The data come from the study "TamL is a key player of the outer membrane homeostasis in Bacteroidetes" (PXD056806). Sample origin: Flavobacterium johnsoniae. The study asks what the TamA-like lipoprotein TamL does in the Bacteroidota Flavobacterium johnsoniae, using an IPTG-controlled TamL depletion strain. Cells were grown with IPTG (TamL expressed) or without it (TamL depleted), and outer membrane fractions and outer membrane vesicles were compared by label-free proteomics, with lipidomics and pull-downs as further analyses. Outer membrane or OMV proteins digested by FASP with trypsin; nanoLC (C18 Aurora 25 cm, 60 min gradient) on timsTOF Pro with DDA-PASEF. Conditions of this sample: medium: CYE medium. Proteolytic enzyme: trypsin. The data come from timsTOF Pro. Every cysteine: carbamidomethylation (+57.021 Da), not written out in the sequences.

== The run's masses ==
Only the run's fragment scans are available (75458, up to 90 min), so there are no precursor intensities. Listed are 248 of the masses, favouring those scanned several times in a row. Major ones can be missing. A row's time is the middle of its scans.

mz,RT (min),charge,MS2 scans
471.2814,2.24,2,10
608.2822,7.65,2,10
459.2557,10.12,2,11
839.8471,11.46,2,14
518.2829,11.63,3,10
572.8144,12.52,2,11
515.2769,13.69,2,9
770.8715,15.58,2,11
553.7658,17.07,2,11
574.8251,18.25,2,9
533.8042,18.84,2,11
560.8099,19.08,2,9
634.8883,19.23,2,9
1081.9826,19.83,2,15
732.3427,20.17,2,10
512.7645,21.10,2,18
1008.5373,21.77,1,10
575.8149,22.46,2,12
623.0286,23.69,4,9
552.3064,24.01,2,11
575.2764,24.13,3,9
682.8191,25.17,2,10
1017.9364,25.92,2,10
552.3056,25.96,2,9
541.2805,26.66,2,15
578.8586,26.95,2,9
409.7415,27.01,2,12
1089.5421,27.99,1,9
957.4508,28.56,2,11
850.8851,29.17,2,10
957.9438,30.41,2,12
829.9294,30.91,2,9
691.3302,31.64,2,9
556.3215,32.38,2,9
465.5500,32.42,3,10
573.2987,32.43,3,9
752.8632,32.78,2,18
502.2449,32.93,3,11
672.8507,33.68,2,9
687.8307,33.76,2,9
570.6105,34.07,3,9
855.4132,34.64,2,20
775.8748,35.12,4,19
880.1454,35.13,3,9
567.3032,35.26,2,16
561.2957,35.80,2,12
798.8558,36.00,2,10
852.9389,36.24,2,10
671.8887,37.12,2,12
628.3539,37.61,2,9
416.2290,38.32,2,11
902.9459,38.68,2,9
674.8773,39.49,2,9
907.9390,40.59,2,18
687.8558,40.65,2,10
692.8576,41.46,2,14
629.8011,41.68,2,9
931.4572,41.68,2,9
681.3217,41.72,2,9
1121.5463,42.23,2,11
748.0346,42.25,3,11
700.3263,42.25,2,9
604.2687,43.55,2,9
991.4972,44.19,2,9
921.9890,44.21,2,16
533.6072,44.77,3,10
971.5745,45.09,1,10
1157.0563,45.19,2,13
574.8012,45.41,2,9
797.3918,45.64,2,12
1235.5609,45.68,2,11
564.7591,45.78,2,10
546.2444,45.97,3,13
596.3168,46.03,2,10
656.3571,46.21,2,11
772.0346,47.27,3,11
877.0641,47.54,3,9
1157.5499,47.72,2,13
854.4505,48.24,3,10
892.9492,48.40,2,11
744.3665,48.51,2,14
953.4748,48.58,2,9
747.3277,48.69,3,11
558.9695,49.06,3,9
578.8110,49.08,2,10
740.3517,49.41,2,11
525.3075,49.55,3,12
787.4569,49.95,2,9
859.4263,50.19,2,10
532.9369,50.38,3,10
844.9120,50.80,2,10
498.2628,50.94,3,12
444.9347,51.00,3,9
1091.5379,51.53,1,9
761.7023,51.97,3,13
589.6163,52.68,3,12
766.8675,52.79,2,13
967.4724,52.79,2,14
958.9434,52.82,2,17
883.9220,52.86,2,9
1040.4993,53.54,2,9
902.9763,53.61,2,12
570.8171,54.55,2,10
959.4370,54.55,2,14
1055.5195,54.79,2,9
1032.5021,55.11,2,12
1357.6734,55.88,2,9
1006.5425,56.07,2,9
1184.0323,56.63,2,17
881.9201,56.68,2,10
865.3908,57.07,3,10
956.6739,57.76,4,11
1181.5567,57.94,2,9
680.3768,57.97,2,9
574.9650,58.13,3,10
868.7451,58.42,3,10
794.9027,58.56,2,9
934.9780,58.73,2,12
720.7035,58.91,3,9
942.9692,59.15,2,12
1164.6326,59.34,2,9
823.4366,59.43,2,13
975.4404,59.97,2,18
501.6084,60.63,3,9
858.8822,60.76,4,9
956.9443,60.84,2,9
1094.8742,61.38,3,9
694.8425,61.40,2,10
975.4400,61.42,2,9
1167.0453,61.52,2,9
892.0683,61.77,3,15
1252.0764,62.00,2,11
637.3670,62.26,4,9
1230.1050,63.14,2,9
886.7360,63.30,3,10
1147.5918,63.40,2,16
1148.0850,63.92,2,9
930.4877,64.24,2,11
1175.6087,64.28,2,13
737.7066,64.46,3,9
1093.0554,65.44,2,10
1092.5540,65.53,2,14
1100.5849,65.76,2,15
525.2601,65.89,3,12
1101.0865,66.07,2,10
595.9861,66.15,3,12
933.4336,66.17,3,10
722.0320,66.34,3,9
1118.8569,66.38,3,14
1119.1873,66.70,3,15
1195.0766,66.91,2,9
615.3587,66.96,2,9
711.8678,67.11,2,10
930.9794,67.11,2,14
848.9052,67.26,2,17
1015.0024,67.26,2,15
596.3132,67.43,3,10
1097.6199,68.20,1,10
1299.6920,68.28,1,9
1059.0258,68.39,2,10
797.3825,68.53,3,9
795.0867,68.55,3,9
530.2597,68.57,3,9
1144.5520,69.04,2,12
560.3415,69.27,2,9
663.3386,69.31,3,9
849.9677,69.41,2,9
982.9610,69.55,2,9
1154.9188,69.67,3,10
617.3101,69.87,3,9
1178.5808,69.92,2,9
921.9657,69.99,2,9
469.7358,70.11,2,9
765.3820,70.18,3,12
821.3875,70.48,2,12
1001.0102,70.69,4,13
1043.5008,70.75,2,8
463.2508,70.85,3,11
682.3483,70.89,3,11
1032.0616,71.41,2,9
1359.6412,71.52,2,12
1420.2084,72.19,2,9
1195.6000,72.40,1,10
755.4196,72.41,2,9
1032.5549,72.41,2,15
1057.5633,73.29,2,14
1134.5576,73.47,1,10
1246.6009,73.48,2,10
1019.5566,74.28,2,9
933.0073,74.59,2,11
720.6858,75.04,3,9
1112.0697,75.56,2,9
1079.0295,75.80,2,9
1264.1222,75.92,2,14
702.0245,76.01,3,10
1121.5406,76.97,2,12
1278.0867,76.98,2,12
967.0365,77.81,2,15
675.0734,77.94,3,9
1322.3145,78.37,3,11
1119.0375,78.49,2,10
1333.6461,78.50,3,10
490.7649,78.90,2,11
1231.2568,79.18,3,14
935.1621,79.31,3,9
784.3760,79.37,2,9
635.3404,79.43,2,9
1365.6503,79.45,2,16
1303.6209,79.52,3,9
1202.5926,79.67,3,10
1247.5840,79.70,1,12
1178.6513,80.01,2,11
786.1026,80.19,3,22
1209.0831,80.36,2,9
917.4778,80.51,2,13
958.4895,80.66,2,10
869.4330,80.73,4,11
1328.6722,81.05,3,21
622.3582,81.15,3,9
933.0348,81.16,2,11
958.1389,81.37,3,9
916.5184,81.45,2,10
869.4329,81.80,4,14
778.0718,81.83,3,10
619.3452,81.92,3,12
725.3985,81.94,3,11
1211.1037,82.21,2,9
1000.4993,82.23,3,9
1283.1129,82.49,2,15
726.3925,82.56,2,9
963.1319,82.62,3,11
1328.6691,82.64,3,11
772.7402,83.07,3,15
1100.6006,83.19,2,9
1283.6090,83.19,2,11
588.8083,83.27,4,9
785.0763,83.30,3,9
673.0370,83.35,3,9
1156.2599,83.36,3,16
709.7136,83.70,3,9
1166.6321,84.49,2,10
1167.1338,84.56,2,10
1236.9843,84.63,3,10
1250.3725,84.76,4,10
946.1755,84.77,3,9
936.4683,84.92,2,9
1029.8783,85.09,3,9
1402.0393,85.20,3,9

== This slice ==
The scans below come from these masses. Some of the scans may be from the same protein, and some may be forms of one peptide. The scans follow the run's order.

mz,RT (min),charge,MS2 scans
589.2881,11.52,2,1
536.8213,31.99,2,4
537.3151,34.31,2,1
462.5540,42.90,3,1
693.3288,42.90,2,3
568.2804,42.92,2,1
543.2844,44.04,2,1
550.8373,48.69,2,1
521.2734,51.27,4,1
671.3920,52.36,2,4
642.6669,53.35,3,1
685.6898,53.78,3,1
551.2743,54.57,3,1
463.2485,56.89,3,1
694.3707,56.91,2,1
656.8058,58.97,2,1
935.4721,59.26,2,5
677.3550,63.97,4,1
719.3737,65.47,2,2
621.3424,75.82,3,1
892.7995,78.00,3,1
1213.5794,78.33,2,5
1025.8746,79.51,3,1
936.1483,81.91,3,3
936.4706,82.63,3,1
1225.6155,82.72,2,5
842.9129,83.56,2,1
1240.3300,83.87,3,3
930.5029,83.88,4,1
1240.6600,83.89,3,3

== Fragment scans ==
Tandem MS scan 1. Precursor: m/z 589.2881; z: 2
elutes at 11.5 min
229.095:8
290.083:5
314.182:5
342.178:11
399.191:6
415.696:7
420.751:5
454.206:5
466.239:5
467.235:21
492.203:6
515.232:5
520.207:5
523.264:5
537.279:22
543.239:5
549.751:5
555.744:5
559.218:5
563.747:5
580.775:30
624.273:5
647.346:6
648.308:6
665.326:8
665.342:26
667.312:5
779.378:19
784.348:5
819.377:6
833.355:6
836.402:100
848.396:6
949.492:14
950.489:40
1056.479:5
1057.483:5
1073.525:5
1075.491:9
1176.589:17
Proposed peptide: NNIGNQAYQR (0.99)
Interpreted peaks: [(466.24, "y(3) +YQR"), (537.28, "y(4) +A"), (665.34, "y(5) +Q"), (779.38, "y(6) +N"), (836.40, "y(7) +G"), (949.49, "y(8) +I"), (229.10, "b(2) +NN"), (342.18, "b(3) +I"), (399.19, "b(4) +G"), (648.31, "y(5)-NH3"), (819.38, "y(7)-NH3"), (624.27, "b(6)-NH3"), (314.18, "a(3)"), (580.78, "precursor-NH3^2")]

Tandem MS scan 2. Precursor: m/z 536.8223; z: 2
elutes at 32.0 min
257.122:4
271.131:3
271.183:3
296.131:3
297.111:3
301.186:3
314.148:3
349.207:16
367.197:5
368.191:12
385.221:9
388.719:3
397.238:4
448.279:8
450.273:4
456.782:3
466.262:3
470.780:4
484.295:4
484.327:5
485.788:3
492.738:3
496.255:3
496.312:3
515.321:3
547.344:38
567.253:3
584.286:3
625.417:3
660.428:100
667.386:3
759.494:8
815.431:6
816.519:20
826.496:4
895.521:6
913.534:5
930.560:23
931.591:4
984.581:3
Proposed peptide: AANGVIVVTTK (0.99)
Interpreted peaks: [(349.21, "y(3) +TTK"), (448.28, "y(4) +V"), (547.34, "y(5) +V"), (660.43, "y(6) +I"), (759.49, "y(7) +V"), (816.52, "y(8) +G"), (930.56, "y(9) +N"), (257.12, "b(3) +AAN"), (314.15, "b(4) +G"), (913.53, "y(9)-NH3"), (456.78, "y(9)-H2O^2"), (984.58, "y(10)-NH3"), (296.13, "b(4)-H2O")]

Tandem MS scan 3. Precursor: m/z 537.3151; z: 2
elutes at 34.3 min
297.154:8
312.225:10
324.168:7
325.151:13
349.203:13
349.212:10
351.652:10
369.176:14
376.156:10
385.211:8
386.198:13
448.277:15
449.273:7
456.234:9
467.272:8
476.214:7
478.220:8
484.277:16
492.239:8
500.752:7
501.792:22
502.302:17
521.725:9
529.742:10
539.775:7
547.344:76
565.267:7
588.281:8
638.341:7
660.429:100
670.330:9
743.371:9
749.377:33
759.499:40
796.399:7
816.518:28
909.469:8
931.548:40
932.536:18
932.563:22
Compared with scan 2, the neutral mass is about 0.99 Da heavier. Recurring here: that scan's y(3), y(4), y(5), y(6), y(7) and y(8). Shifted by that mass: that scan's y(9) to 931.55.
Proposed peptide: AAN[+0.9840]GVIVVTTK (0.99)
Interpreted peaks: [(349.21, "y(3) +TTK"), (448.28, "y(4) +V"), (547.34, "y(5) +V"), (660.43, "y(6) +I"), (759.50, "y(7) +V"), (816.52, "y(8) +G"), (931.55, "y(9) +N[+0.9840]"), (501.79, "y(10)^2 +A"), (385.21, "int(N[+0.9840]GVI)")]

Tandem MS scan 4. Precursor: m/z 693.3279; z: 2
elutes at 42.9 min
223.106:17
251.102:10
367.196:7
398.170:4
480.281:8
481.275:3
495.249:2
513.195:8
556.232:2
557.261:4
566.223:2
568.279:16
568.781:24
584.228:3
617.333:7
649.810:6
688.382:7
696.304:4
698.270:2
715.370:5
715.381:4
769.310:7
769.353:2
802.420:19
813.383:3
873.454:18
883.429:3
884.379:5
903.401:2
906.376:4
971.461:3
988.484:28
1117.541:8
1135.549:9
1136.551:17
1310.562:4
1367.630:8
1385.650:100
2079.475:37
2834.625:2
Proposed peptide: SYFDANAHLGYK (0.99)
Interpreted peaks: [(367.20, "y(3) +GYK"), (480.28, "y(4) +L"), (617.33, "y(5) +H"), (688.38, "y(6) +A"), (802.42, "y(7) +N"), (873.45, "y(8) +A"), (988.48, "y(9) +D"), (1135.55, "y(10) +F"), (568.28, "y(10)^2"), (649.81, "y(11)^2 +Y"), (251.10, "b(2) +SY"), (398.17, "b(3) +F"), (513.20, "b(4) +D"), (584.23, "b(5) +A"), (698.27, "b(6) +N"), (769.31, "b(7) +A"), (906.38, "b(8) +H"), (971.46, "y(9)-NH3"), (1117.54, "y(10)-H2O"), (566.22, "b(5)-H2O"), (223.11, "a(2)"), (1385.65, "precursor")]

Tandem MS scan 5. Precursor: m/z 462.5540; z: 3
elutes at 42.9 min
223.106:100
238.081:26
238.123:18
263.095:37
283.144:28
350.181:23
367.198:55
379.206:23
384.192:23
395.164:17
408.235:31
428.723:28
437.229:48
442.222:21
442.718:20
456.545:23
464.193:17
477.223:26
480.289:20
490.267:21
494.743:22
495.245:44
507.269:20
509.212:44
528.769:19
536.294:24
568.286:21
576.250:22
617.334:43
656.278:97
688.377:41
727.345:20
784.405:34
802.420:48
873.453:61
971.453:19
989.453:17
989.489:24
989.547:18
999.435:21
Same neutral mass as scan 4, at another charge and at about the same time. The peaks in common include scan 4's y(3), y(4), y(5), y(6), y(7), y(8) and y(10)^2.
Proposed peptide: SYFDANAHLGYK (0.99)
Interpreted peaks: [(367.20, "y(3) +GYK"), (480.29, "y(4) +L"), (617.33, "y(5) +H"), (688.38, "y(6) +A"), (802.42, "y(7) +N"), (873.45, "y(8) +A"), (437.23, "y(8)^2"), (494.74, "y(9)^2 +D"), (568.29, "y(10)^2 +F"), (428.72, "y(8)-NH3^2"), (971.45, "y(9)-NH3"), (223.11, "a(2)"), (456.55, "precursor-H2O^3"), (379.21, "int(AHLG)")]

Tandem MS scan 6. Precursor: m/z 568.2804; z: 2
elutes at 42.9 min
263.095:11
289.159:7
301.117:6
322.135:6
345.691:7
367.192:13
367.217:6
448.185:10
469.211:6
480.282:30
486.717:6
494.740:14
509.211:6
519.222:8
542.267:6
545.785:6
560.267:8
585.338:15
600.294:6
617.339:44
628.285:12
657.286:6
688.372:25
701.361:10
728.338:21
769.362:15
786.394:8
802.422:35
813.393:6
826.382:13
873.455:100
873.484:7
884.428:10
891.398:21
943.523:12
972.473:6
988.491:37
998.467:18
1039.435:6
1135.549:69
Relative to scan 5, the neutral mass is about 250.09 Da lighter. Recurring here: that scan's y(3), y(4), y(5), y(6), y(7), y(8) and y(9)^2.
Proposed peptide: FDANAHLGYK (0.99)
Interpreted peaks: [(367.19, "y(3) +GYK"), (480.28, "y(4) +L"), (617.34, "y(5) +H"), (688.37, "y(6) +A"), (802.42, "y(7) +N"), (873.46, "y(8) +A"), (988.49, "y(9) +D"), (494.74, "y(9)^2"), (448.19, "b(4)"), (519.22, "b(5) +A"), (769.36, "b(7) +HL"), (826.38, "b(8) +G"), (486.72, "b(9)-NH3^2"), (1135.55, "precursor")]

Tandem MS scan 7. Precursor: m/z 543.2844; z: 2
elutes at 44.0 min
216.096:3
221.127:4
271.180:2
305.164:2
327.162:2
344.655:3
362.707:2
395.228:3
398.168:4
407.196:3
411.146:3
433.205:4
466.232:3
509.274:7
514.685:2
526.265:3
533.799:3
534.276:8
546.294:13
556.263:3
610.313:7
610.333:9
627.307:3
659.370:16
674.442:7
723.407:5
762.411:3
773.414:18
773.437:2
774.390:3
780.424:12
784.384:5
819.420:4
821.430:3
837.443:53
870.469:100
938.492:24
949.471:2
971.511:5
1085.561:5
Proposed peptide: FTGGLTNTFK (0.50); alternatively FTGGITNTFK (0.50)
Interpreted peaks (first sequence): [(395.23, "y(3) +TFK"), (509.27, "y(4) +N"), (610.31, "y(5) +T"), (723.41, "y(6) +L"), (780.42, "y(7) +G"), (837.44, "y(8) +G"), (938.49, "y(9) +T"), (762.41, "y(7)-H2O"), (819.42, "y(8)-H2O"), (774.39, "b(8)-H2O"), (221.13, "a(2)"), (534.28, "precursor-H2O^2"), (1085.56, "precursor"), (216.10, "int(TGG)")]

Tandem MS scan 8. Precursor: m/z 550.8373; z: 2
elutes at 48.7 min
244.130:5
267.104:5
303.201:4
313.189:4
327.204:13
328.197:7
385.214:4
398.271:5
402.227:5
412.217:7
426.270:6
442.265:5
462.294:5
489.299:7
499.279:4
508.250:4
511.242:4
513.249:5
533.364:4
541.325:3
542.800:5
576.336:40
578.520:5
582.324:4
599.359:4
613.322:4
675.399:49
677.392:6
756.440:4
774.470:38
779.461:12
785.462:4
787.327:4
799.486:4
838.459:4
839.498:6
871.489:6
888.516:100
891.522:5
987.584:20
Proposed peptide: IVNVVSVSGVK (0.99)
Interpreted peaks: [(303.20, "y(3) +GVK"), (489.30, "y(5) +VS"), (576.34, "y(6) +S"), (675.40, "y(7) +V"), (774.47, "y(8) +V"), (888.52, "y(9) +N"), (987.58, "y(10) +V"), (327.20, "b(3) +IVN"), (426.27, "b(4) +V"), (871.49, "y(9)-NH3"), (838.46, "b(9)-NH3"), (244.13, "int(VSG)"), (313.19, "int(VNV)")]

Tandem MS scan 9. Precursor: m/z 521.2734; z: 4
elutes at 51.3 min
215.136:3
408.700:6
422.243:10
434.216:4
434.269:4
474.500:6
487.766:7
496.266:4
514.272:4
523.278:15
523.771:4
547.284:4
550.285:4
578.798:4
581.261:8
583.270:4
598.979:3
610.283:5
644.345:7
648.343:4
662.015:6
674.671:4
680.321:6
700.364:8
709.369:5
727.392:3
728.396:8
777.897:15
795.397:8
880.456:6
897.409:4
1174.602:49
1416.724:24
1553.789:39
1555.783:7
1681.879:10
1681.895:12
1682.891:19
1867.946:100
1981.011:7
Proposed peptide: TLGEKHEIEAMVGNELRR (0.99)
Interpreted peaks: [(422.24, "y(7)^2"), (487.77, "y(8)^2 +M"), (523.28, "y(9)^2 +A"), (1174.60, "y(10) +E"), (644.35, "y(11)^2 +I"), (1416.72, "y(12) +E"), (1553.79, "y(13) +H"), (1681.88, "y(14) +K"), (1867.95, "y(16) +GE"), (1981.01, "y(17) +L"), (215.14, "b(2) +TL"), (795.40, "b(7)"), (727.39, "y(6)-NH3"), (514.27, "y(9)-H2O^2"), (578.80, "y(10)-H2O^2"), (700.36, "y(12)-NH3^2"), (648.34, "b(6)-H2O"), (1682.89, "y(14)+i")]

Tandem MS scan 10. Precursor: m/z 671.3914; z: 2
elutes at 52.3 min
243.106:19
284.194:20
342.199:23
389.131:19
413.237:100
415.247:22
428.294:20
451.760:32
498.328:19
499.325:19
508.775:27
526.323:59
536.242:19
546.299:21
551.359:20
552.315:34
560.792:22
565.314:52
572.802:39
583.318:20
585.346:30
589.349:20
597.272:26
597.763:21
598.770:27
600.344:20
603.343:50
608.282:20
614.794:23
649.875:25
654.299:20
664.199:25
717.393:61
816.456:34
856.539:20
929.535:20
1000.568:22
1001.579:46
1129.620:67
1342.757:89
Proposed peptide: LVEAIVNNAGITK (0.50); alternatively IVEAIVNNAGITK (0.50)
Interpreted peaks (first sequence): [(603.34, "y(6)"), (717.39, "y(7) +N"), (816.46, "y(8) +V"), (929.54, "y(9) +I"), (1000.57, "y(10) +A"), (1129.62, "y(11) +E"), (565.31, "y(11)^2"), (342.20, "b(3) +LVE"), (413.24, "b(4) +A"), (526.32, "b(5) +I"), (585.35, "y(6)-H2O"), (498.33, "a(5)"), (243.11, "int(NAG)"), (284.19, "int(AIV)")]

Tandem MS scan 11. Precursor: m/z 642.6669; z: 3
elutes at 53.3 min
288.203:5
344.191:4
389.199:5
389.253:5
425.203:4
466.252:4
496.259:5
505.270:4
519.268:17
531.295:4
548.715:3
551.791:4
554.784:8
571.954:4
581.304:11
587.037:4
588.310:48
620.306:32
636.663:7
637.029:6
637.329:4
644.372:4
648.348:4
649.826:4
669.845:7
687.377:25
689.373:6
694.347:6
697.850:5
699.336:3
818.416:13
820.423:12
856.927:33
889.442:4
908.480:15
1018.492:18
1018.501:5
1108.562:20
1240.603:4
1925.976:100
Proposed peptide: TLGEKHEIEAMVGNELR (0.99)
Interpreted peaks: [(288.20, "y(2) +LR"), (531.30, "y(4) +NE"), (588.31, "y(5) +G"), (687.38, "y(6) +V"), (344.19, "y(6)^2"), (818.42, "y(7) +M"), (889.44, "y(8) +A"), (1018.50, "y(9) +E"), (699.34, "y(12)^2 +HEI"), (908.48, "b(8)"), (519.27, "b(9)^2 +E"), (1108.56, "b(10) +A"), (554.78, "b(10)^2"), (620.31, "b(11)^2 +M"), (669.85, "b(12)^2 +V"), (648.35, "b(6)-H2O"), (389.20, "b(7)-H2O^2"), (636.66, "precursor-H2O^3"), (1925.98, "precursor")]

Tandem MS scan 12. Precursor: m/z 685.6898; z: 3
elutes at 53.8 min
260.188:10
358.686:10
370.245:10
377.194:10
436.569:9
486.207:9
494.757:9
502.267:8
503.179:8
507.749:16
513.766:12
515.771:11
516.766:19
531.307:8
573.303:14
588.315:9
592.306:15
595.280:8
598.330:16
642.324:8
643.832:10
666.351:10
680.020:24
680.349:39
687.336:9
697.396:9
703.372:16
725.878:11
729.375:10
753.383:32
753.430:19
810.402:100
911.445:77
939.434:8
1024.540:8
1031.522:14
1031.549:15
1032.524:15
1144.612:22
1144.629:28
Proposed peptide: GKLANNVGYNLTGSYLNEK (0.90)
Interpreted peaks: [(666.35, "y(5)"), (753.38, "y(6) +S"), (377.19, "y(6)^2"), (810.40, "y(7) +G"), (911.45, "y(8) +T"), (1024.54, "y(9) +L"), (729.38, "y(13)^2"), (370.25, "b(4)"), (598.33, "b(6) +NN"), (697.40, "b(7) +V"), (1031.52, "b(10) +GYN"), (1144.61, "b(11) +L"), (642.32, "y(11)-H2O^2"), (507.75, "b(10)-NH3^2"), (680.02, "precursor-NH3^3"), (680.35, "precursor-NH3^3+i"), (1032.52, "b(10)+i")]

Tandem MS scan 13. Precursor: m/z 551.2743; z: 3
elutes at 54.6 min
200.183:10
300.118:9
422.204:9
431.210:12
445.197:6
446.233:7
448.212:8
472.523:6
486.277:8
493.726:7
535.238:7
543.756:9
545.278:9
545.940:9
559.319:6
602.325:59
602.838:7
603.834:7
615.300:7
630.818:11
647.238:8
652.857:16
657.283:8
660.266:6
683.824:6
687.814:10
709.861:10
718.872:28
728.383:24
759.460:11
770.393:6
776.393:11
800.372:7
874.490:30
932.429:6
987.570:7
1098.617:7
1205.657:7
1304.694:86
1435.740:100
Proposed peptide: TDMTSELDEKELLK (0.90)
Interpreted peaks: [(759.46, "y(6)"), (874.49, "y(7) +D"), (987.57, "y(8) +L"), (602.33, "y(10)^2 +SE"), (1304.69, "y(11) +T"), (652.86, "y(11)^2"), (1435.74, "y(12) +M"), (1098.62, "y(9)-H2O"), (709.86, "y(12)-NH3^2"), (647.24, "b(6)-H2O"), (687.81, "b(12)-H2O^2"), (545.28, "precursor-H2O^3"), (431.21, "int(TSEL)")]

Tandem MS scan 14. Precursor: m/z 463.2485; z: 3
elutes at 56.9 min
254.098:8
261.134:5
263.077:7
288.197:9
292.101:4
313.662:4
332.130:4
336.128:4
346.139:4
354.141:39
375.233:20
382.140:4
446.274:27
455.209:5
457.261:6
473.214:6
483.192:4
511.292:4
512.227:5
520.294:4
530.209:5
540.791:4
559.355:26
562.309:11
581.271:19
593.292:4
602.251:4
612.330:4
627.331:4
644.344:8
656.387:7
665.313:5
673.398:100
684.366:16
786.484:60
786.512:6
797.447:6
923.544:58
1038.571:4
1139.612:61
Proposed peptide: TFTDHINIASIR (0.99)
Interpreted peaks: [(288.20, "y(2) +IR"), (375.23, "y(3) +S"), (446.27, "y(4) +A"), (559.36, "y(5) +I"), (673.40, "y(6) +N"), (786.48, "y(7) +I"), (923.54, "y(8) +H"), (1038.57, "y(9) +D"), (1139.61, "y(10) +T"), (602.25, "b(5)"), (336.13, "int(TDH-H2O)"), (354.14, "int(TDH)")]

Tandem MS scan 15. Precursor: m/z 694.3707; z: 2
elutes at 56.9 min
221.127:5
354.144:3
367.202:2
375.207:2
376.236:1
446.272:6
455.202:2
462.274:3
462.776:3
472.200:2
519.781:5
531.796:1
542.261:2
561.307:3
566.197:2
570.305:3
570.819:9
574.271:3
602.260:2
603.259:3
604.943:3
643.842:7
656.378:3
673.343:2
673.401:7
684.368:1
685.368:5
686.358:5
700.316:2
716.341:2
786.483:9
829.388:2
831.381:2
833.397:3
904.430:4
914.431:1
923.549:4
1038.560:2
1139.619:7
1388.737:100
Same neutral mass as scan 14, at another charge and at about the same time. Shared peaks include scan 14's b(5), y(4), y(6), y(7), y(8), y(9) and y(10).
Proposed peptide: TFTDHINIASIR (0.99)
Interpreted peaks: [(446.27, "y(4)"), (673.40, "y(6) +NI"), (786.48, "y(7) +I"), (923.55, "y(8) +H"), (462.27, "y(8)^2"), (1038.56, "y(9) +D"), (519.78, "y(9)^2"), (1139.62, "y(10) +T"), (570.31, "y(10)^2"), (643.84, "y(11)^2 +F"), (602.26, "b(5)"), (829.39, "b(7) +IN"), (656.38, "y(6)-NH3"), (561.31, "y(10)-H2O^2"), (542.26, "b(10)-NH3^2"), (221.13, "a(2)"), (685.37, "precursor-H2O^2"), (354.14, "int(TDH)"), (462.78, "y(8)^2+i")]

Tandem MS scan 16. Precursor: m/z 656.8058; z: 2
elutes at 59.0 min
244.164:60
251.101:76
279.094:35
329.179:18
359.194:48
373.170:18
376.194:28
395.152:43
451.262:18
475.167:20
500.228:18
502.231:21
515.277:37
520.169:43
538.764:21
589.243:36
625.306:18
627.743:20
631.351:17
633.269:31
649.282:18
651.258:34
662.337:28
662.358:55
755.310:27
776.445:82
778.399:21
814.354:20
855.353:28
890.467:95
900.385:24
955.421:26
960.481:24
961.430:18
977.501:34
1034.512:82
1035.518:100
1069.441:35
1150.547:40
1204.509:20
Proposed peptide: YDGSDLFGVDPK (0.99)
Interpreted peaks: [(244.16, "y(2) +PK"), (359.19, "y(3) +D"), (515.28, "y(5) +GV"), (662.36, "y(6) +F"), (890.47, "y(8) +DL"), (977.50, "y(9) +S"), (1034.51, "y(10) +G"), (279.09, "b(2) +YD"), (651.26, "b(6)"), (855.35, "b(8) +FG"), (1069.44, "b(10) +VD"), (960.48, "y(9)-NH3"), (520.17, "b(5)-H2O"), (251.10, "a(2)"), (373.17, "int(GSDL)"), (1035.52, "y(10)+i")]

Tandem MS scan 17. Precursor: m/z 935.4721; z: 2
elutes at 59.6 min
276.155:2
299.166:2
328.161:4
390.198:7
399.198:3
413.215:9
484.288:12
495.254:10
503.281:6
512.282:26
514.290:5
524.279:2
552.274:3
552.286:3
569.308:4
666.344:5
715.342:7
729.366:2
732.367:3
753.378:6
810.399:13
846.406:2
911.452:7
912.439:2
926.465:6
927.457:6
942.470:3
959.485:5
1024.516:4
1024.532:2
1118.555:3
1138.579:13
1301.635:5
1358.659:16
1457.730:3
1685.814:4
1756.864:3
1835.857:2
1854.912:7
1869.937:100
Compared with scan 12, this peptide measures about 185.12 Da lighter. Recurring here: scan 12's y(5), y(6), y(7), y(8), y(9) and y(13)^2. Shifted by that mass: scan 12's b(6) to 413.22 (b(4) here), b(7) to 512.28 (b(5) here), b(10) to 846.41 (b(8) here), b(11) to 959.49 (b(9) here).
Proposed peptide: LANNVGYNLTGSYLNEK (0.99)
Interpreted peaks: [(276.16, "y(2) +EK"), (390.20, "y(3) +N"), (503.28, "y(4) +L"), (666.34, "y(5) +Y"), (753.38, "y(6) +S"), (810.40, "y(7) +G"), (911.45, "y(8) +T"), (1024.53, "y(9) +L"), (1138.58, "y(10) +N"), (1301.64, "y(11) +Y"), (1358.66, "y(12) +G"), (1457.73, "y(13) +V"), (729.37, "y(13)^2"), (1685.81, "y(15) +NN"), (1756.86, "y(16) +A"), (413.22, "b(4)"), (512.28, "b(5) +V"), (569.31, "b(6) +G"), (732.37, "b(7) +Y"), (846.41, "b(8) +N"), (959.49, "b(9) +L"), (495.25, "b(5)-NH3"), (552.27, "b(6)-NH3"), (715.34, "b(7)-NH3"), (942.47, "b(9)-NH3"), (484.29, "a(5)"), (926.47, "precursor-H2O^2"), (1869.94, "precursor"), (328.16, "int(NNV)"), (399.20, "int(ANNV)")]

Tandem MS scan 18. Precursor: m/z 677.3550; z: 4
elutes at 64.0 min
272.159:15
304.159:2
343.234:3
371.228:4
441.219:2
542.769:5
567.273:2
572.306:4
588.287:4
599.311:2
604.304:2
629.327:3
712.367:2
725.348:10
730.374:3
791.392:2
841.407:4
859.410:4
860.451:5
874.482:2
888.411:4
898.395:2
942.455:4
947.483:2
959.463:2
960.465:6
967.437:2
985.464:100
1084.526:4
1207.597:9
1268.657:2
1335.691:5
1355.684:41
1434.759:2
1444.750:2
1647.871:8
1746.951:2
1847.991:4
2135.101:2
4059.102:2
Proposed peptide: KNESIGTETVNVVKPYSPT[-18.0106]ISDAFK (0.65); alternatively KNESIGTETVNVVKPYS[-18.0106]PTISDAFK (0.15); alternatively something else (0.20)
Interpreted peaks (first sequence): [(567.27, "y(5)"), (860.45, "y(8) +PT[-18.0106]I"), (947.48, "y(9) +S"), (1207.60, "y(11) +PY"), (604.30, "y(11)^2"), (1335.69, "y(12) +K"), (1434.76, "y(13) +V"), (1647.87, "y(15) +NV"), (1746.95, "y(16) +V"), (1847.99, "y(17) +T"), (2135.10, "y(20) +GTE"), (712.37, "y(20)^3"), (572.31, "b(5)"), (629.33, "b(6) +G"), (730.37, "b(7) +T"), (859.41, "b(8) +E"), (960.47, "b(9) +T"), (841.41, "b(8)-H2O"), (942.46, "b(9)-H2O"), (272.16, "int(IGT)")]

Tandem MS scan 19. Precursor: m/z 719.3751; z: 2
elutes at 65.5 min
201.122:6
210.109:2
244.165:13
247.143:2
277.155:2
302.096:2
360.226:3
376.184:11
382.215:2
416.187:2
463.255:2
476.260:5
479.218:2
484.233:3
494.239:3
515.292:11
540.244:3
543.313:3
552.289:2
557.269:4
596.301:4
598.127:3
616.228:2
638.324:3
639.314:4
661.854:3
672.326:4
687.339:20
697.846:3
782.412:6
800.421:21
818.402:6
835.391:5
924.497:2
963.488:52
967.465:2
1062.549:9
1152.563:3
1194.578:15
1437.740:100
Proposed peptide: DLFVYLGDRDPK (0.99)
Interpreted peaks: [(244.17, "y(2) +PK"), (515.29, "y(4) +RD"), (687.34, "y(6) +GD"), (800.42, "y(7) +L"), (963.49, "y(8) +Y"), (1062.55, "y(9) +V"), (661.85, "y(11)^2 +LF"), (376.18, "b(3) +DLF"), (638.32, "b(5) +VY"), (1194.58, "b(10)"), (782.41, "y(7)-H2O"), (596.30, "y(10)-H2O^2"), (201.12, "a(2)"), (1437.74, "precursor"), (247.14, "int(FV)"), (277.16, "int(YL)"), (360.23, "int(LFV)")]

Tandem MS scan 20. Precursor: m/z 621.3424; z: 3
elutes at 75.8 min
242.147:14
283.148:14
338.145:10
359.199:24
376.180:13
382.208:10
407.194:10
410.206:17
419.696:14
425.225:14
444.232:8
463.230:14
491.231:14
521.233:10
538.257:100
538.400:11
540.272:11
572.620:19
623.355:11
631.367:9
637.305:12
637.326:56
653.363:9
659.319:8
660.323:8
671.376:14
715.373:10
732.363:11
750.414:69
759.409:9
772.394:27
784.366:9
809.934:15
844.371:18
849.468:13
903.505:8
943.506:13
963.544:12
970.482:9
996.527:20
Proposed peptide: LNYPVQGLQVLVGGNYK (0.90)
Interpreted peaks: [(538.26, "y(5)"), (637.33, "y(6) +V"), (750.41, "y(7) +L"), (715.37, "b(6)"), (772.39, "b(7) +G"), (407.19, "y(3)-NH3"), (463.23, "y(4)-H2O"), (521.23, "y(5)-NH3"), (242.15, "int(LQ)"), (382.21, "int(PVQG)")]

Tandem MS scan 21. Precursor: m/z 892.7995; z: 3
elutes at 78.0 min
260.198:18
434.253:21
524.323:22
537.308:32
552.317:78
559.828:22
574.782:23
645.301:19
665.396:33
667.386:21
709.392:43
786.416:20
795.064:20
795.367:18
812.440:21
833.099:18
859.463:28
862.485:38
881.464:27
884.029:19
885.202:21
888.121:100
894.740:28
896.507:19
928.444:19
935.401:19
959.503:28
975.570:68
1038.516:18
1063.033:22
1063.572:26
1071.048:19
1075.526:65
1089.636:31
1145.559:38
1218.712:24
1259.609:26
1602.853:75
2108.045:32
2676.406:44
Proposed peptide: KYFLPVGGIIQNSNADFFQYNLK (0.90)
Interpreted peaks: [(260.20, "y(2) +LK"), (537.31, "y(4) +YN"), (812.44, "y(6) +FQ"), (959.50, "y(7) +F"), (1145.56, "y(9) +AD"), (1259.61, "y(10) +N"), (1063.03, "y(19)^2"), (552.32, "b(4)"), (862.49, "b(8)"), (975.57, "b(9) +I"), (709.39, "b(13)^2"), (1602.85, "b(15) +NA"), (859.46, "b(16)^2 +D"), (2108.05, "y(19)-NH3"), (524.32, "a(4)"), (2676.41, "precursor")]

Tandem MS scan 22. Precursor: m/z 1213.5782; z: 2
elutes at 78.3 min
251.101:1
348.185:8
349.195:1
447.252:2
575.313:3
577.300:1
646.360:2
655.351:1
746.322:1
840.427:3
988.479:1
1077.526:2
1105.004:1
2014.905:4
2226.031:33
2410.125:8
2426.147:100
Proposed peptide: SLPLENGFEFTNMNWAQVSNK (0.90)
Interpreted peaks: [(348.19, "y(3) +SNK"), (447.25, "y(4) +V"), (575.31, "y(5) +Q"), (646.36, "y(6) +A"), (1077.53, "y(9) +MNW"), (2226.03, "y(19)"), (1105.00, "y(19)-NH3^2"), (840.43, "b(8)-H2O"), (2426.15, "precursor")]

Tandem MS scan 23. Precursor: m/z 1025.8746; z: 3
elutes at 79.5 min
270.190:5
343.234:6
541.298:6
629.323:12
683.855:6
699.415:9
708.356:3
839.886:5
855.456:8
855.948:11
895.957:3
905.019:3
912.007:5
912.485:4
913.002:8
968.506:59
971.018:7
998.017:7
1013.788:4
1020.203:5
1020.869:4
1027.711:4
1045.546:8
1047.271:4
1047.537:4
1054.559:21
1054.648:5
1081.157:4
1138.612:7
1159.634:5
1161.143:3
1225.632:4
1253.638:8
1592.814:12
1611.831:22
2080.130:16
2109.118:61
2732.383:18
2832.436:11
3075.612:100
Proposed peptide: IRGTASLNGTQDPLWVLDGLPLEGNDVPK (0.90)
Interpreted peaks: [(343.23, "y(3) +VPK"), (629.32, "y(6) +GND"), (968.51, "y(9) +PLE"), (541.30, "y(10)^2 +L"), (1138.61, "y(11) +G"), (1253.64, "y(12) +D"), (270.19, "b(2) +IR"), (699.42, "b(7)"), (855.46, "b(16)^2"), (998.02, "b(19)^2 +LDG"), (1054.56, "b(20)^2 +L"), (1159.63, "b(22)^2 +PL"), (2832.44, "b(27)"), (2732.38, "y(26)-NH3"), (1592.81, "b(15)-H2O"), (1045.55, "b(20)-H2O^2"), (1020.20, "precursor-NH3^3"), (3075.61, "precursor")]

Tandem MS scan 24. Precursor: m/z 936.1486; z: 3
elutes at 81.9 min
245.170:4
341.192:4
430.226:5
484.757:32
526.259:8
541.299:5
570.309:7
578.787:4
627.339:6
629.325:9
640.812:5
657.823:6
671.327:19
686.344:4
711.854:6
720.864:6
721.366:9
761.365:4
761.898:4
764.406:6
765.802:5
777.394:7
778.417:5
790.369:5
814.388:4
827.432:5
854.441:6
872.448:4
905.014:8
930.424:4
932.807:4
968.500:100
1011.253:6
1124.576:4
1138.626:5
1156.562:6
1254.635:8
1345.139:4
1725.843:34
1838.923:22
Against scan 23, the neutral mass is about 269.18 Da lighter. The peaks in common include that scan's y(6), y(9), y(10)^2 and y(11). Moved by the same mass: that scan's b(7) to 430.23 (b(5) here).
Proposed peptide: GTASLNGTQDPLWVLDGLPLEGNDVPK (0.60); alternatively something else (0.40)
Interpreted peaks: [(629.33, "y(6)"), (968.50, "y(9) +PLE"), (484.76, "y(9)^2"), (541.30, "y(10)^2 +L"), (1138.63, "y(11) +G"), (430.23, "b(5)"), (1725.84, "b(17)"), (1838.92, "b(18) +L"), (854.44, "y(8)-NH3"), (526.26, "b(6)-H2O")]

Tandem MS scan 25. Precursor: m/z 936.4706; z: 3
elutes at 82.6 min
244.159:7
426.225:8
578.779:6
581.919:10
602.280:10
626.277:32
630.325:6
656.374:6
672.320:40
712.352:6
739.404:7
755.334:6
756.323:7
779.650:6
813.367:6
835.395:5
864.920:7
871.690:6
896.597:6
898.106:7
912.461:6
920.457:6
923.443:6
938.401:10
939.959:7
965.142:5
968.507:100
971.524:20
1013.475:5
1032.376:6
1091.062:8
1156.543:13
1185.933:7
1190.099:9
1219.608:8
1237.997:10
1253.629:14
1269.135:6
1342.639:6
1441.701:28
Proposed peptide: GTASLN[+0.9840]GTQDPLWVLDGLPLEGNDVPK (0.50); alternatively something else (0.50)
Interpreted peaks: [(968.51, "y(9)"), (1253.63, "y(12) +DGL"), (602.28, "b(7)"), (1156.54, "b(12)"), (1342.64, "b(13) +W"), (1441.70, "b(14) +V"), (813.37, "b(9)-H2O"), (626.28, "int(PLEGND)")]

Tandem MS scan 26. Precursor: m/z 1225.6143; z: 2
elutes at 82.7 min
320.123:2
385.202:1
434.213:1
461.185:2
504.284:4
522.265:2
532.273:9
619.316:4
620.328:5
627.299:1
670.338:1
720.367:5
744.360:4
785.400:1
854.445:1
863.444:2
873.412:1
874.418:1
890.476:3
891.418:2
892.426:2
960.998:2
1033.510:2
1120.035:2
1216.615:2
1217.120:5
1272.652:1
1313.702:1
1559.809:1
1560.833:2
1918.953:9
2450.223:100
Proposed peptide: LVDGFPDFPGIISDSGLTPAEFR (0.90)
Interpreted peaks: [(522.27, "y(4)"), (619.32, "y(5) +P"), (720.37, "y(6) +T"), (890.48, "y(8) +GL"), (1559.81, "y(15)"), (1918.95, "y(18) +PDF"), (1033.51, "y(19)^2 +F"), (385.20, "b(4)"), (532.27, "b(5) +F"), (744.36, "b(7) +PD"), (891.42, "b(8) +F"), (873.41, "b(8)-H2O"), (1216.62, "precursor-H2O^2"), (1217.12, "precursor-NH3^2"), (2450.22, "precursor"), (320.12, "int(DGF)"), (892.43, "b(8)+i")]

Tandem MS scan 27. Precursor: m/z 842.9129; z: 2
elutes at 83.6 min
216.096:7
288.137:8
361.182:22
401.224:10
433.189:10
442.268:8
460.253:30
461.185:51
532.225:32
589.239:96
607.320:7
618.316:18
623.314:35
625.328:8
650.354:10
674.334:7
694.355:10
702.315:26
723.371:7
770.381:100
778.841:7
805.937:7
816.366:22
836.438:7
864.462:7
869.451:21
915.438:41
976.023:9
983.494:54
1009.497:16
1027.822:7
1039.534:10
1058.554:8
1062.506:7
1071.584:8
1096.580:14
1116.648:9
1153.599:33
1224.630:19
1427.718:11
Proposed peptide: [-17.0265]-QWYAGLNVFYVGER (0.99)
Interpreted peaks: [(361.18, "y(3) +GER"), (460.25, "y(4) +V"), (623.31, "y(5) +Y"), (770.38, "y(6) +F"), (869.45, "y(7) +V"), (983.49, "y(8) +N"), (1096.58, "y(9) +L"), (1153.60, "y(10) +G"), (1224.63, "y(11) +A"), (694.36, "y(12)^2 +Y"), (461.19, "b(3) +[-17.0265]-QWY"), (532.23, "b(4) +A"), (589.24, "b(5) +G"), (702.32, "b(6) +L"), (816.37, "b(7) +N"), (915.44, "b(8) +V"), (1062.51, "b(9) +F"), (433.19, "a(3)"), (674.33, "a(6)")]

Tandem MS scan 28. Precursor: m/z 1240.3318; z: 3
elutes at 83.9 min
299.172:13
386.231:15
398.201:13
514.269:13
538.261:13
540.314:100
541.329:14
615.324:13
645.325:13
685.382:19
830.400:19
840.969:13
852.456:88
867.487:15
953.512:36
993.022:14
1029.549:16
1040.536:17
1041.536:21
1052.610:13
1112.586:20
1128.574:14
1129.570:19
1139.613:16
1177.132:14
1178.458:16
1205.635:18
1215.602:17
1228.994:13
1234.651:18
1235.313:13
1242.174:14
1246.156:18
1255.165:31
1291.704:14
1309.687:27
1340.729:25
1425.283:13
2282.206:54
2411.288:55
Proposed peptide: IDMAAIQQTGVSSIDQLLVGQIAGVAVSTPSGAPGAPAK (0.90)
Interpreted peaks: [(540.31, "y(6)"), (852.46, "y(10)"), (953.51, "y(11) +T"), (1040.54, "y(12) +S"), (1139.61, "y(13) +V"), (615.32, "b(6)"), (1128.57, "b(11)"), (1215.60, "b(12) +S"), (2282.21, "b(22)"), (1291.70, "y(15)-H2O"), (1234.65, "precursor-NH3^3"), (299.17, "int(GQI)"), (1041.54, "y(12)+i"), (1129.57, "b(11)+i")]

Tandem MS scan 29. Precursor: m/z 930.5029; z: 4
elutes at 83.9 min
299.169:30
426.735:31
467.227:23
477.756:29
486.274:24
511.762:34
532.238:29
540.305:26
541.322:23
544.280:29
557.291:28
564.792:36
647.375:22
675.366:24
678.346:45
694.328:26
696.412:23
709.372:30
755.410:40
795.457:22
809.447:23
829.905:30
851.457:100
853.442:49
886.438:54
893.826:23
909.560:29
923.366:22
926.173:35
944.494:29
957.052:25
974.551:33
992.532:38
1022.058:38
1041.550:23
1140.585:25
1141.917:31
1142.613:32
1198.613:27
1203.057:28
Proposed peptide: IDMAAIQQTGVSSIDQLLVGQIAGVAVSTPSGAPGAPAK (0.60); alternatively something else (0.40)
Interpreted peaks: [(540.31, "y(6)"), (755.41, "y(9) +SGA"), (426.74, "y(10)^2 +P"), (974.55, "y(22)^2"), (511.76, "y(12)-H2O^2"), (675.37, "y(16)-NH3^2")]

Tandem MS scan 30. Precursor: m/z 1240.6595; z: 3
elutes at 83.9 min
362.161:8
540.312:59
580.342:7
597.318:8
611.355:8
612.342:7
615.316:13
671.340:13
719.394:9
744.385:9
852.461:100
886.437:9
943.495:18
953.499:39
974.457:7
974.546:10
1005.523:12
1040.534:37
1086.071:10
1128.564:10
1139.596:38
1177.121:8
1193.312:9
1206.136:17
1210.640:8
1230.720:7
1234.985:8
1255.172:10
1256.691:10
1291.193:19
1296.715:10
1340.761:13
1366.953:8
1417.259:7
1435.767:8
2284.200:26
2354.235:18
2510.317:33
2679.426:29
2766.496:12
Proposed peptide: IDMAAIQQTGVSSIDQLLVGQIAGVAVSTPSGAPGAPAK selected as M+1 (0.65); alternatively IDMAAIQQTGVSSIDQ[+0.9840]LLVGQIAGVAVSTPSGAPGAPAK (0.15); alternatively something else (0.20)
Interpreted peaks (first sequence): [(540.31, "y(6)"), (611.36, "y(7) +A"), (852.46, "y(10) +PSG"), (953.50, "y(11) +T"), (1040.53, "y(12) +S"), (1139.60, "y(13) +V"), (1210.64, "y(14) +A"), (719.39, "y(17)^2 +AGV"), (974.55, "y(22)^2"), (615.32, "b(6)"), (1128.56, "b(11)"), (2679.43, "b(27)"), (2766.50, "b(28) +S"), (597.32, "b(6)-H2O")]

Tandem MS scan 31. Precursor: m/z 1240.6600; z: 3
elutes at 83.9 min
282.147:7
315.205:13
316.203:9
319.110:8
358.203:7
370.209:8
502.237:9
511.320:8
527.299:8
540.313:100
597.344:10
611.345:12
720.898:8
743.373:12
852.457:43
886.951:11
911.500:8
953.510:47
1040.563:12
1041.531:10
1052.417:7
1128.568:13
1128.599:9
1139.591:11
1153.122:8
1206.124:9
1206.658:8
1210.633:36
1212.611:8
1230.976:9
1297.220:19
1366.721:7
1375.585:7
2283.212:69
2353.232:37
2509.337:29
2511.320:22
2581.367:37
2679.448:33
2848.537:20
Proposed peptide: IDMAAIQQTGVSSIDQLLVGQIAGVAVSTPSGAPGAPAK selected as M+1 (0.65); alternatively IDMAAIQQTGVSSIDQ[+0.9840]LLVGQIAGVAVSTPSGAPGAPAK (0.15); alternatively IDMAAIQQTGVSSIDQLLVGQ[+0.9840]IAGVAVSTPSGAPGAPAK (0.10)
Interpreted peaks (first sequence): [(315.21, "y(3) +PAK"), (540.31, "y(6) +PGA"), (611.35, "y(7) +A"), (852.46, "y(10) +PSG"), (953.51, "y(11) +T"), (1139.59, "y(13) +VS"), (1210.63, "y(14) +A"), (1366.72, "y(16) +GV"), (2848.54, "y(31)"), (502.24, "b(5)"), (743.37, "b(7) +IQ"), (1128.57, "b(11)"), (2353.23, "b(23)"), (2509.34, "b(25) +GV"), (2679.45, "b(27) +AV"), (370.21, "int(IQQ)")]

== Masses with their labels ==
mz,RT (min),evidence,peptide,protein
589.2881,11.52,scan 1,NNIGNQAYQR,TonB-dependent receptor (A5FHN6)
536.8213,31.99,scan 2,AANGVIVVTTK,SusC-like TonB-dependent receptor (A5FAV4)
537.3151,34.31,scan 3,AAN[+0.9840]GVIVVTTK,SusC-like TonB-dependent receptor (A5FAV4)
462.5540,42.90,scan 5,SYFDANAHLGYK,TonB-dependent receptor (A5FHN6)
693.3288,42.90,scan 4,SYFDANAHLGYK,TonB-dependent receptor (A5FHN6)
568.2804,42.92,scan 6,FDANAHLGYK,TonB-dependent receptor (A5FHN6)
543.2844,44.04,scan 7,FTGGLTNTFK (I or L uncertain),SusC-like TonB-dependent receptor (A5FAV4)
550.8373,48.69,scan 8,IVNVVSVSGVK,3-oxoacyl-[acyl-carrier protein] reductase (A0A1M6Q024)
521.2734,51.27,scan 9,TLGEKHEIEAMVGNELRR,SusC-like TonB-dependent receptor (A5FAV4)
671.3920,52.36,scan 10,LVEAIVNNAGITK (I or L uncertain),3-oxoacyl-[acyl-carrier protein] reductase (A0A1M6Q024)
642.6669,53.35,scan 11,TLGEKHEIEAMVGNELR,SusC-like TonB-dependent receptor (A5FAV4)
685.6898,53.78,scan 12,GKLANNVGYNLTGSYLNEK,TonB-dependent receptor (A5FHN6)
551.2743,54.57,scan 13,TDMTSELDEKELLK,3-oxoacyl-[acyl-carrier protein] reductase (A0A1M6Q024)
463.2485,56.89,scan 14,TFTDHINIASIR,SusC-like TonB-dependent receptor (A5FAV4)
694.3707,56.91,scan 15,TFTDHINIASIR,SusC-like TonB-dependent receptor (A5FAV4)
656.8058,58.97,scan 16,YDGSDLFGVDPK,SusC-like TonB-dependent receptor (A5FAV4)
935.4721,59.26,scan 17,LANNVGYNLTGSYLNEK,TonB-dependent receptor (A5FHN6)
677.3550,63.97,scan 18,KNESIGTETVNVVKPYSPT[-18.0106]ISDAFK (uncertain),"TonB-dependent receptor (A5FHN6), if the peptide is right"
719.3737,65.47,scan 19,DLFVYLGDRDPK,SusC-like TonB-dependent receptor (A5FAV4)
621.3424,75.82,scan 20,LNYPVQGLQVLVGGNYK,TonB-dependent receptor (A5FHN6)
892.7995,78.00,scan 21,KYFLPVGGIIQNSNADFFQYNLK,SusC-like TonB-dependent receptor (A5FAV4)
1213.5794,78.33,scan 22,SLPLENGFEFTNMNWAQVSNK,SusC-like TonB-dependent receptor (A5FAV4)
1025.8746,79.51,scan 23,IRGTASLNGTQDPLWVLDGLPLEGNDVPK,SusC-like TonB-dependent receptor (A5FAV4)
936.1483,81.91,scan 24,GTASLNGTQDPLWVLDGLPLEGNDVPK (uncertain),"SusC-like TonB-dependent receptor (A5FAV4), if the peptide is right"
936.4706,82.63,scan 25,GTASLN[+0.9840]GTQDPLWVLDGLPLEGNDVPK (uncertain),"SusC-like TonB-dependent receptor (A5FAV4), if the peptide is right"
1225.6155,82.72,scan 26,LVDGFPDFPGIISDSGLTPAEFR,SusC-like TonB-dependent receptor (A5FAV4)
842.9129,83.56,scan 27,[-17.0265]-QWYAGLNVFYVGER,TonB-dependent receptor (A5FHN6)
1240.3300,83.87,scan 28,IDMAAIQQTGVSSIDQLLVGQIAGVAVSTPSGAPGAPAK,SusC-like TonB-dependent receptor (A5FAV4)
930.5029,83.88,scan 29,IDMAAIQQTGVSSIDQLLVGQIAGVAVSTPSGAPGAPAK (uncertain),"SusC-like TonB-dependent receptor (A5FAV4), if the peptide is right"
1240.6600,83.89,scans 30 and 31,IDMAAIQQTGVSSIDQLLVGQIAGVAVSTPSGAPGAPAK selected as M+1 (uncertain),"SusC-like TonB-dependent receptor (A5FAV4), if the peptide is right"

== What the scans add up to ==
- Scans 1, 4, 5, 6, 12, 17, 20 and 27: 7 peptides of TonB-dependent receptor (Fjoh_2248, A5FHN6). These scans cover residues 394-412, 499-512, 532-543, 555-564 and 566-582 of its 585 residues. Scan 18 may belong here too.
- Scans 2, 3, 7, 9, 11, 14, 15, 16, 19, 21, 22, 23, 26, 28 and 31: 12 peptides of SusC-like TonB-dependent receptor (Fjoh_4671, A5FAV4). These scans cover residues 139-177, 180-208, 250-260, 552-574, 582-599, 670-681, 799-819, 904-948 and 1056-1067 of its 1111 residues. Scans 24, 25, 29 and 30 may belong here too.
- Scans 8, 10 and 13: 3 peptides of 3-oxoacyl-[acyl-carrier protein] reductase (SAMN05444388_101842, A0A1M6Q024). These scans cover residues 82-94, 136-146 and 189-202 of its 243 residues.